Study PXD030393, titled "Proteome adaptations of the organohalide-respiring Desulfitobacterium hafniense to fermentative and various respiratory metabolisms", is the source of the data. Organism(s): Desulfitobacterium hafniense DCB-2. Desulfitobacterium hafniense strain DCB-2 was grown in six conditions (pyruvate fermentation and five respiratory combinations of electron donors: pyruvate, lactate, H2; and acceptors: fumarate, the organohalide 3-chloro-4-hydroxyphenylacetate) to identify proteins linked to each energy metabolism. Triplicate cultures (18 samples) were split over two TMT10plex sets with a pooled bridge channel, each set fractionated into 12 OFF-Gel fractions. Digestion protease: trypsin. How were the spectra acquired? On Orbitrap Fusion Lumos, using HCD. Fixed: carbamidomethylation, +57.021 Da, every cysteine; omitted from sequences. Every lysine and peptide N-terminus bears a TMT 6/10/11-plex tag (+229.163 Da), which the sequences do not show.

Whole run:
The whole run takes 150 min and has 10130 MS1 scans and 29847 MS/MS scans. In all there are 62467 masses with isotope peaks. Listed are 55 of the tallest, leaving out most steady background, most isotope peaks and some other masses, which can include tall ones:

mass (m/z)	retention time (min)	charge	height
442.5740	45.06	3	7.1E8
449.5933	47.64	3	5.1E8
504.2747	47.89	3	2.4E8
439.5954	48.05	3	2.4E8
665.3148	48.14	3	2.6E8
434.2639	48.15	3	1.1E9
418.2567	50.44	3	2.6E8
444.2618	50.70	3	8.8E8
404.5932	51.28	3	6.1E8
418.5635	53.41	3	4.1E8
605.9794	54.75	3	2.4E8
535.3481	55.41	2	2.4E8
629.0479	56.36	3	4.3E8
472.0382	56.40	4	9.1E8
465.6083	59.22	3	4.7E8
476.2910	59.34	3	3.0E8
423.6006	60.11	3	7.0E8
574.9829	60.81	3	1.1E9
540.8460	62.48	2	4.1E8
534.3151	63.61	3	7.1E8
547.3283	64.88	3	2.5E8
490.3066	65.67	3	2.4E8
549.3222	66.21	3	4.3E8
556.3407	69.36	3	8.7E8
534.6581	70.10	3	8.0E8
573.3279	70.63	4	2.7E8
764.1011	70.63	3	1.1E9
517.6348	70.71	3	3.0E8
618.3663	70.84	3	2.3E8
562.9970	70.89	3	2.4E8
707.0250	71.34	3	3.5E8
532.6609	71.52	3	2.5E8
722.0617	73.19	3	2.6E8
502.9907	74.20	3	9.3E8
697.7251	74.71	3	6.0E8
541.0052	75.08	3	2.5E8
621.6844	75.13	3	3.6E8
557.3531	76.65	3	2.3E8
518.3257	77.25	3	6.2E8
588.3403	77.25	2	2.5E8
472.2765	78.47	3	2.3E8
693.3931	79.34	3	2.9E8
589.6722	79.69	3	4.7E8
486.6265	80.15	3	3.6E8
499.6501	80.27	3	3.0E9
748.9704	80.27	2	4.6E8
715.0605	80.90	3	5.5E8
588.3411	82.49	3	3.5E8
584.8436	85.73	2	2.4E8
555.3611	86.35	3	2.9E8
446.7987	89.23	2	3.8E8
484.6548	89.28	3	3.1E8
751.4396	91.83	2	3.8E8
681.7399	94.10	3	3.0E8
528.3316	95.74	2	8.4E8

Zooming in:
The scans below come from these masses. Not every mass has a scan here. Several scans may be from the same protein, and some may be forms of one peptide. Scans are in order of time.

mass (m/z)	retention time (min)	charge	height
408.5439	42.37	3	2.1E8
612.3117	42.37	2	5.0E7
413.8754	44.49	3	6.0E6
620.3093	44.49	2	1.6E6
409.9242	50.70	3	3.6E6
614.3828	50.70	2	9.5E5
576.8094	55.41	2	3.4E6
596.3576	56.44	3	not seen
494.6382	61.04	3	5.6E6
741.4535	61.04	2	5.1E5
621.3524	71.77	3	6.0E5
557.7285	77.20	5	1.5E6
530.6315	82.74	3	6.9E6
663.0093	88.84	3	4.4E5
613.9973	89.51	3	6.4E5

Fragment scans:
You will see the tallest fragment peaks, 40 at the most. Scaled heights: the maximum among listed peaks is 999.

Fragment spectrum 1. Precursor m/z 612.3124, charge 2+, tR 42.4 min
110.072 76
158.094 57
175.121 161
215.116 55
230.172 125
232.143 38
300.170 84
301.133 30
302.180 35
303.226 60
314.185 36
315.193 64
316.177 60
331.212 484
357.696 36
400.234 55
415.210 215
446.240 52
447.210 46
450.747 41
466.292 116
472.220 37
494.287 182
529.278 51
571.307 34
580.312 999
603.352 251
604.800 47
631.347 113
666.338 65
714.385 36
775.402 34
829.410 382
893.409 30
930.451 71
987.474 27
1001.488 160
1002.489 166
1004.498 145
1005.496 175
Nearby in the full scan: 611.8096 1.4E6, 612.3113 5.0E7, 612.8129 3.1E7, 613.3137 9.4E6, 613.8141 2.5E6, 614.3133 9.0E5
Putative peptide: TYHM(+15.99)DVGR
How sure: almost certain, 99%
Matched peaks: 110.07 -> immonium H | 158.09 -> y1-NH3+ | 175.12 -> y1+ | 215.12 -> y2-NH3+ | 230.17 -> tag ion | 232.14 -> y2+ | 303.23 -> a1+ | 314.19 -> y3-NH3+ | 331.21 -> y3+ | 446.24 -> y4+ | 447.21 -> b5++ | 466.29 -> a2+ | 494.29 -> b2+ | 529.28 -> y5-CH4SO+ | 580.31 -> parent-CH4SO++ | 603.35 -> a3+ | 631.35 -> b3+ | 666.34 -> y6-CH4SO+ | 714.39 -> b4-CH4SO+ | 829.41 -> b5-CH4SO+ | 893.41 -> b5+

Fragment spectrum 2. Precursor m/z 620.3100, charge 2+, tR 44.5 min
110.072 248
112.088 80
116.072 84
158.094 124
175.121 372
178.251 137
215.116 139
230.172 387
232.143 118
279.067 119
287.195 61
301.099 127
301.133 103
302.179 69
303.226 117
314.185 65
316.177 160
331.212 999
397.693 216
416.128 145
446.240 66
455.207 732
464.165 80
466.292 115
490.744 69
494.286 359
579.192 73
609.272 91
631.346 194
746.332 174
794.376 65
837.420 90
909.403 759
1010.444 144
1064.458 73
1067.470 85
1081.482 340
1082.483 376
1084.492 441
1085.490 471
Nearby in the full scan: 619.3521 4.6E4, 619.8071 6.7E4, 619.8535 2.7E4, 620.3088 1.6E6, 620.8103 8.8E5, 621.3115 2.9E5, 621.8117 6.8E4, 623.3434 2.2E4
Against scan 1, the neutral mass is about 16.00 Da heavier. Recurring here: that scan's b2+, b3+, y1+, y2+, y3+ and y4+. Moved by the same mass, divided by the ion's charge: that scan's b5+ to 909.40, b5++ to 455.21.
Putative peptide: TYHM(+31.99)DVGR
How sure: highly likely, 90%
Matched peaks: 110.07 -> immonium H | 112.09 -> immonium R-NH3 | 158.09 -> y1-NH3+ | 175.12 -> y1+ | 215.12 -> y2-NH3+ | 230.17 -> tag ion | 232.14 -> y2+ | 279.07 -> int M(+31.99)D | 301.10 -> int HM(+31.99) | 301.13 -> int YH | 303.23 -> a1+ | 314.19 -> y3-NH3+ | 331.21 -> y3+ | 397.69 -> b4++ | 416.13 -> int HM(+31.99)D | 446.24 -> y4+ | 455.21 -> b5++ | 464.17 -> int YHM(+31.99) | 466.29 -> a2+ | 494.29 -> b2+ | 579.19 -> int YHM(+31.99)D | 609.27 -> y5+ | 631.35 -> b3+ | 746.33 -> y6+ | 794.38 -> b4+ | 909.40 -> b5+

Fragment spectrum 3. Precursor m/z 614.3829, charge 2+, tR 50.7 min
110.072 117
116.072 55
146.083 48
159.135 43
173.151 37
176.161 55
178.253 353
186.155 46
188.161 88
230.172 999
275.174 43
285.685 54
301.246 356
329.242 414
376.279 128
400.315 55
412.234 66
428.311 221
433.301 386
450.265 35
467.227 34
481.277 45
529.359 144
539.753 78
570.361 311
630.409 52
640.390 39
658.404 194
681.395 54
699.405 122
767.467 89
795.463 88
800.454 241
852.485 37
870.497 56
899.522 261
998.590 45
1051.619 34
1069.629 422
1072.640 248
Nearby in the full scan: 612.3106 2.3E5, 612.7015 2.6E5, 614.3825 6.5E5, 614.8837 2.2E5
Putative peptide: VVTEHGK
How sure: almost certain, 99%
Matched peaks: 110.07 -> immonium H | 230.17 -> tag ion | 301.25 -> a1+ | 329.24 -> b1+ | 376.28 -> y1+ | 400.32 -> a2+ | 428.31 -> b2+ | 433.30 -> y2+ | 450.27 -> y6++ | 467.23 -> int VTEH | 529.36 -> b3+ | 570.36 -> y3+ | 630.41 -> a4+ | 640.39 -> b4-H2O+ | 658.40 -> b4+ | 681.40 -> y4-H2O+ | 699.41 -> y4+ | 767.47 -> a5+ | 795.46 -> b5+ | 800.45 -> y5+ | 852.49 -> b6+ | 899.52 -> y6+

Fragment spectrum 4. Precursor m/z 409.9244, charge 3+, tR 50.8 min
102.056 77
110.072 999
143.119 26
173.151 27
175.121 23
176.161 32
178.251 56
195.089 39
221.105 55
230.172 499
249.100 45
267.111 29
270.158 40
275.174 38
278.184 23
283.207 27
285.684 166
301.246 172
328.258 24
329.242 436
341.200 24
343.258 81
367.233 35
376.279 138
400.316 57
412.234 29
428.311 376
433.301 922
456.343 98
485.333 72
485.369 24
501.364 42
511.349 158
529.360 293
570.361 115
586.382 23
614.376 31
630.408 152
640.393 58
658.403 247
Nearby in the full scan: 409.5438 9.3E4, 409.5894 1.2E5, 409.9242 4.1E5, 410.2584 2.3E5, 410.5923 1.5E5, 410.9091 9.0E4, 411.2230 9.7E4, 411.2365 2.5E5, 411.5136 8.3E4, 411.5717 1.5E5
Same neutral mass as scan 3, at another charge and at about the same time. The peaks in common include that scan's b1+, b2+, b3+, b4+, y1+, y2+ and y3+.
Putative peptide: VVTEHGK
How sure: almost certain, 99%
Matched peaks: 102.06 -> immonium E | 110.07 -> immonium H | 195.09 -> int HG | 230.17 -> tag ion | 249.10 -> int EH-H2O | 267.11 -> int EH | 285.68 -> y3++ | 301.25 -> a1+ | 329.24 -> b1+ | 341.20 -> y4-H2O++ | 376.28 -> y1+ | 400.32 -> a2+ | 428.31 -> b2+ | 433.30 -> y2+ | 501.36 -> a3+ | 511.35 -> b3-H2O+ | 529.36 -> b3+ | 570.36 -> y3+ | 630.41 -> a4+ | 640.39 -> b4-H2O+ | 658.40 -> b4+

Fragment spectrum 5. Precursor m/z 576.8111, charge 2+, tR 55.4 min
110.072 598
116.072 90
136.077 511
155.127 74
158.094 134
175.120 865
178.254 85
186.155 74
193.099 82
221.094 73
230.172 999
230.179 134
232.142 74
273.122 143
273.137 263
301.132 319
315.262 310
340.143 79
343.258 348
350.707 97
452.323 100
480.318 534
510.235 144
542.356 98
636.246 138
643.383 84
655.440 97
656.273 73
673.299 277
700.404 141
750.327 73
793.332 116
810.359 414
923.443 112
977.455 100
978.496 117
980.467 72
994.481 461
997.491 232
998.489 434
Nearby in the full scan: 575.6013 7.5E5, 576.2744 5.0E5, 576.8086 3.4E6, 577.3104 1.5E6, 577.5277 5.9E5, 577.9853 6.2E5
Putative peptide: IHYGYDR
How sure: almost certain, 98%
Matched peaks: 110.07 -> immonium H | 136.08 -> immonium Y | 158.09 -> y1-NH3+ | 175.12 -> y1+ | 193.10 -> int YG-CO | 221.09 -> int YG | 230.17 -> tag ion | 273.12 -> y2-NH3+ | 273.14 -> int HY-CO | 301.13 -> int HY | 315.26 -> a1+ | 343.26 -> b1+ | 350.71 -> b4++ | 452.32 -> a2+ | 480.32 -> b2+ | 510.24 -> y4+ | 643.38 -> b3+ | 656.27 -> y5-NH3+ | 673.30 -> y5+ | 700.40 -> b4+ | 793.33 -> y6-NH3+ | 810.36 -> y6+ | 978.50 -> b6+

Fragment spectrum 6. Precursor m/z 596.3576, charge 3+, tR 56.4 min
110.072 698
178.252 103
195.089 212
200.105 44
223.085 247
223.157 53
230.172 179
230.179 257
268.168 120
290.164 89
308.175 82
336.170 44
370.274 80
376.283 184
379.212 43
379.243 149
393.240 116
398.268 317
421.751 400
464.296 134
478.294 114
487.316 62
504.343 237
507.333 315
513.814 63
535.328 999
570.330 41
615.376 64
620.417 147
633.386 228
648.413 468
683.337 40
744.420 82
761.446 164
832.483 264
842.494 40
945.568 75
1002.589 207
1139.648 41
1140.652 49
Putative peptide: PAHIHGLAQEQK
How sure: almost certain, 99%
Matched peaks: 110.07 -> immonium H | 195.09 -> int HG | 200.11 -> int AQ | 230.17 -> tag ion | 268.17 -> b3++ | 308.18 -> int IHG | 370.27 -> a2+ | 376.28 -> y1+ | 379.21 -> int HGLA | 393.24 -> b5++ | 398.27 -> b2+ | 421.75 -> b6++ | 478.29 -> b7++ | 487.32 -> y2-NH3+ | 504.34 -> y2+ | 507.33 -> a3+ | 513.81 -> b8++ | 535.33 -> b3+ | 570.33 -> y8++ | 615.38 -> y3-H2O+ | 620.42 -> a4+ | 633.39 -> y3+ | 648.41 -> b4+ | 744.42 -> y4-NH3+ | 761.45 -> y4+ | 832.48 -> y5+ | 842.49 -> b6+ | 945.57 -> y6+ | 1002.59 -> y7+ | 1139.65 -> y8+ | 1140.65 -> y8+ isotope

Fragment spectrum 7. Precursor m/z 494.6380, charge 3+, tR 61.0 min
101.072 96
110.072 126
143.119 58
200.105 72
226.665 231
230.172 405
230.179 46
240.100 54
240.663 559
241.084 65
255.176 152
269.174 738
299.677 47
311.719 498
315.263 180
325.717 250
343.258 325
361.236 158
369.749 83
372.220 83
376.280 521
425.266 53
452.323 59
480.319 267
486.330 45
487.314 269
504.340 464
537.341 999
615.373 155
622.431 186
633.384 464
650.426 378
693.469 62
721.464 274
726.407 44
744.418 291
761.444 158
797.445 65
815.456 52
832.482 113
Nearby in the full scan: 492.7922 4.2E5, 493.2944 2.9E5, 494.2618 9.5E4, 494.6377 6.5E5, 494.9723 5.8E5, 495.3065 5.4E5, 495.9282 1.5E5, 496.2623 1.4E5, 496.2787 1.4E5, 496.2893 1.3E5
Relative to scan 6, this peptide measures about 305.16 Da lighter. The peaks in common include that scan's y1+, y2+, y3+, y4+ and y5+. Moved by the same mass, divided by the ion's charge: that scan's b4+ to 343.26 (b1+ here), b5++ to 240.66 (b2++ here), b6+ to 537.34 (b3+ here), b6++ to 269.17 (b3++ here), b7++ to 325.72 (b4++ here).
Putative peptide: IHGLAQEQK
How sure: almost certain, 99%
Matched peaks: 101.07 -> immonium Q | 110.07 -> immonium H | 200.11 -> int AQ | 230.17 -> tag ion | 240.66 -> b2++ | 269.17 -> b3++ | 315.26 -> a1+ | 325.72 -> b4++ | 343.26 -> b1+ | 361.24 -> b5++ | 372.22 -> y4-H2O++ | 376.28 -> y1+ | 425.27 -> b6++ | 452.32 -> a2+ | 480.32 -> b2+ | 486.33 -> y2-H2O+ | 487.31 -> y2-NH3+ | 504.34 -> y2+ | 537.34 -> b3+ | 615.37 -> y3-H2O+ | 622.43 -> a4+ | 633.38 -> y3+ | 650.43 -> b4+ | 693.47 -> a5+ | 721.46 -> b5+ | 744.42 -> y4-NH3+ | 761.44 -> y4+ | 815.46 -> y5-NH3+ | 832.48 -> y5+

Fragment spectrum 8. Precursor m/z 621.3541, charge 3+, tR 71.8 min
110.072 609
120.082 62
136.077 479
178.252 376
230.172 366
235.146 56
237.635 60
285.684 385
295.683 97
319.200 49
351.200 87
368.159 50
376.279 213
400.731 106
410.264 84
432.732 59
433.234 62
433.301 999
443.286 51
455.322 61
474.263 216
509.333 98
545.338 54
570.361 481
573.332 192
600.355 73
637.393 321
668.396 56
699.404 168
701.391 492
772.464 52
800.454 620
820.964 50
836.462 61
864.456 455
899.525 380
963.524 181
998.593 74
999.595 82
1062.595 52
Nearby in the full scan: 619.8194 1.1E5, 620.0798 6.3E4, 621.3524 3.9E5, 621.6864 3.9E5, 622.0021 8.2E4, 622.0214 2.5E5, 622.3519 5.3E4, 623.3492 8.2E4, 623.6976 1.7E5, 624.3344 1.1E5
Against scan 4, this peptide measures about 634.29 Da heavier. Shared peaks include that scan's y1+, y2+, y3+ and y3++. Moved by the same mass: scan 4's b1+ to 963.52 (b6+ here), b2+ to 1062.60 (b7+ here).
Putative peptide: PM(+15.99)VQYVVTEHGK
How sure: highly likely, 85%
Alternatives: P(+15.99)MVQYVVTEHGK (less likely, 10%)
Too few site-determining ions to place the modification firmly.
Matched peaks for the first candidate: 110.07 -> immonium H | 136.08 -> immonium Y | 230.17 -> tag ion | 285.68 -> y3++ | 368.16 -> int TEH | 376.28 -> y1+ | 400.73 -> y5++ | 410.26 -> b2-CH4SO+ | 433.30 -> y2+ | 474.26 -> b2+ | 509.33 -> b3-CH4SO+ | 545.34 -> a3+ | 570.36 -> y3+ | 573.33 -> b3+ | 637.39 -> b4-CH4SO+ | 699.40 -> y4+ | 701.39 -> b4+ | 800.45 -> y5+ | 836.46 -> a5+ | 864.46 -> b5+ | 899.53 -> y6+ | 963.52 -> b6+ | 998.59 -> y7+ | 999.60 -> y7+ isotope | 1062.60 -> b7+

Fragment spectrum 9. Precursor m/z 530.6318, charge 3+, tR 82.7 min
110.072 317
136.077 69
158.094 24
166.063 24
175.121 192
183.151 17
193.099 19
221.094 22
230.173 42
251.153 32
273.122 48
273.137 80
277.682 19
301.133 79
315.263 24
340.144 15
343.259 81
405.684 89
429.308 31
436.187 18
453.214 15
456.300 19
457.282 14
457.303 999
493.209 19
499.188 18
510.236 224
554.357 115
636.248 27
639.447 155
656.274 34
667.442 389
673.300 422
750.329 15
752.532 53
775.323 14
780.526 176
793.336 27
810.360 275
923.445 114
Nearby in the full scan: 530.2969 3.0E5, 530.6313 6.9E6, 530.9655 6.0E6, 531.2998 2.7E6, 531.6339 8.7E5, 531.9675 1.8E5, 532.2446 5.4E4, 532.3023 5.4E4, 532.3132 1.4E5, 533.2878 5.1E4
Against scan 5, the neutral mass is about 437.27 Da heavier. Recurring here: that scan's b1+, y1+, y4+, y5+ and y6+.
Putative peptide: LNPLIHYGYDR
How sure: almost certain, 99%
Matched peaks: 110.07 -> immonium H | 136.08 -> immonium Y | 158.09 -> y1-NH3+ | 175.12 -> y1+ | 193.10 -> int YG-CO | 221.09 -> int YG | 230.17 -> tag ion | 251.15 -> int IH | 273.12 -> y2-NH3+ | 273.14 -> int HY-CO | 301.13 -> int HY | 315.26 -> a1+ | 343.26 -> b1+ | 405.68 -> y6++ | 429.31 -> a2+ | 436.19 -> y3-NH3+ | 453.21 -> y3+ | 457.30 -> b2+ | 493.21 -> y4-NH3+ | 499.19 -> int YGYD | 510.24 -> y4+ | 554.36 -> b3+ | 639.45 -> a4+ | 656.27 -> y5-NH3+ | 667.44 -> b4+ | 673.30 -> y5+ | 752.53 -> a5+ | 780.53 -> b5+ | 793.34 -> y6-NH3+ | 810.36 -> y6+ | 923.45 -> y7+

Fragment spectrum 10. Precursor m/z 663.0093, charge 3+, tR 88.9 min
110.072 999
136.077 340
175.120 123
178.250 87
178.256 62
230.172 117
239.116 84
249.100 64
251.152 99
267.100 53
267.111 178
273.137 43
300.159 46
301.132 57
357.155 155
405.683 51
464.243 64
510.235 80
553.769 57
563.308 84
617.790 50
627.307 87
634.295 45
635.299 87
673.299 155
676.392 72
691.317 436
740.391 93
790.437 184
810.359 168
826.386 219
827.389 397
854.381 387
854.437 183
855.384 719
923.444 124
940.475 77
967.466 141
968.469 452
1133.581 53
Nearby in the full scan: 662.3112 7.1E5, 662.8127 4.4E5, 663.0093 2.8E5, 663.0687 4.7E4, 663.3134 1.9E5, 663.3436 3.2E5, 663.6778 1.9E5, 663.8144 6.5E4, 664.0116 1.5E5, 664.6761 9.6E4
Against scan 9, the neutral mass is about 397.13 Da heavier. Recurring here: that scan's y1+, y4+, y5+, y6+, y6++ and y7+. Moved by the same mass: that scan's b1+ to 740.39 (b4+ here), b2+ to 854.44 (b5+ here).
Putative peptide: M(+15.99)SYLNPLIHYGYDR
How sure: almost certain, 99%
Matched peaks: 110.07 -> immonium H | 136.08 -> immonium Y | 175.12 -> y1+ | 230.17 -> tag ion | 405.68 -> y6++ | 464.24 -> b2+ | 510.24 -> y4+ | 563.31 -> b3-CH4SO+ | 627.31 -> b3+ | 673.30 -> y5+ | 676.39 -> b4-CH4SO+ | 740.39 -> b4+ | 790.44 -> b5-CH4SO+ | 810.36 -> y6+ | 854.44 -> b5+ | 923.44 -> y7+ | 1133.58 -> y9+

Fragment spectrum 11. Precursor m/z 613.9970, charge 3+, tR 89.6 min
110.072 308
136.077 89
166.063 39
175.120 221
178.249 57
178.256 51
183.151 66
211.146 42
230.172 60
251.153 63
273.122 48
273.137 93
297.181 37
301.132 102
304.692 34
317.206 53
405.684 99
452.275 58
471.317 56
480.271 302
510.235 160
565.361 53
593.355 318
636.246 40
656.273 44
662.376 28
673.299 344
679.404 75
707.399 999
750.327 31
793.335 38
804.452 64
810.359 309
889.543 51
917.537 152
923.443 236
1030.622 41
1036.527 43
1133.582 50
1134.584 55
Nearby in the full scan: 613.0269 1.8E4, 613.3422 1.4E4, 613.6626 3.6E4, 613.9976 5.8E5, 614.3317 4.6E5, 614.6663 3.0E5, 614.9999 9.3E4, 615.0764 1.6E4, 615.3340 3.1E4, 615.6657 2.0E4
Against scan 9, this peptide measures about 250.10 Da heavier. Shared peaks include that scan's y1+, y4+, y5+, y6+, y6++ and y7+. Shifted by that mass: scan 9's b1+ to 593.36 (b3+ here), b2+ to 707.40 (b4+ here), b3+ to 804.45 (b5+ here), b4+ to 917.54 (b6+ here), b5+ to 1030.62 (b7+ here).
Putative peptide: SYLNPLIHYGYDR
How sure: almost certain, 99%
Matched peaks: 110.07 -> immonium H | 136.08 -> immonium Y | 175.12 -> y1+ | 183.15 -> int PL-CO | 211.15 -> int PL | 230.17 -> tag ion | 251.15 -> int IH | 273.12 -> y2-NH3+ | 273.14 -> int HY-CO | 301.13 -> int HY | 317.21 -> b1+ | 405.68 -> y6++ | 452.28 -> a2+ | 480.27 -> b2+ | 510.24 -> y4+ | 565.36 -> a3+ | 593.36 -> b3+ | 656.27 -> y5-NH3+ | 673.30 -> y5+ | 679.40 -> a4+ | 707.40 -> b4+ | 793.34 -> y6-NH3+ | 804.45 -> b5+ | 810.36 -> y6+ | 889.54 -> a6+ | 917.54 -> b6+ | 923.44 -> y7+ | 1030.62 -> b7+ | 1036.53 -> y8+ | 1133.58 -> y9+ | 1134.58 -> y9+ isotope

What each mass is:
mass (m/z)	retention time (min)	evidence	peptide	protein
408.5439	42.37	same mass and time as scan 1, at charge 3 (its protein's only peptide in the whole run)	TYHM(+15.99)DVGR	4Fe-4S ferredoxin iron-sulfur binding domain protein (B8FRK2) (rests on one peptide)
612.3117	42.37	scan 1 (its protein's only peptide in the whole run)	TYHM(+15.99)DVGR	4Fe-4S ferredoxin iron-sulfur binding domain protein (B8FRK2) (rests on one peptide)
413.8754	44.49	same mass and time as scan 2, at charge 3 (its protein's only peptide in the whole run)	TYHM(+31.99)DVGR	4Fe-4S ferredoxin iron-sulfur binding domain protein (B8FRK2) (rests on one peptide)
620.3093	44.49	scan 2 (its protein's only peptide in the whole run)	TYHM(+31.99)DVGR	4Fe-4S ferredoxin iron-sulfur binding domain protein (B8FRK2) (rests on one peptide)
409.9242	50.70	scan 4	VVTEHGK	Probable butyrate:acetyl-CoA coenzyme A-transferase (B8FWN2)
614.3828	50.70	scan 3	VVTEHGK	Probable butyrate:acetyl-CoA coenzyme A-transferase (B8FWN2)
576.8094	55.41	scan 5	IHYGYDR	trpA
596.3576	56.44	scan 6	PAHIHGLAQEQK	trpA
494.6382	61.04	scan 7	IHGLAQEQK	trpA
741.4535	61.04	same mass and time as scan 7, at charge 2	IHGLAQEQK	trpA
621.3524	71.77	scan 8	PM(+15.99)VQYVVTEHGK (site uncertain)	Probable butyrate:acetyl-CoA coenzyme A-transferase (B8FWN2)
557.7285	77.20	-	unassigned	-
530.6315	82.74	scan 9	LNPLIHYGYDR	trpA
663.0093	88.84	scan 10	M(+15.99)SYLNPLIHYGYDR	trpA
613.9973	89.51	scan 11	SYLNPLIHYGYDR	trpA

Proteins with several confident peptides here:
- Scans 3, 4 and 8: 2 peptides of Probable butyrate:acetyl-CoA coenzyme A-transferase (Dhaf_4529, B8FWN2). These scans cover residues 393-404 of its 446 residues.
- Scans 5, 6, 7, 9, 10 and 11: 6 peptides of Tryptophan synthase alpha chain (trpA, B8FVH7). These scans cover residues 106-119 and 169-180 of its 288 residues.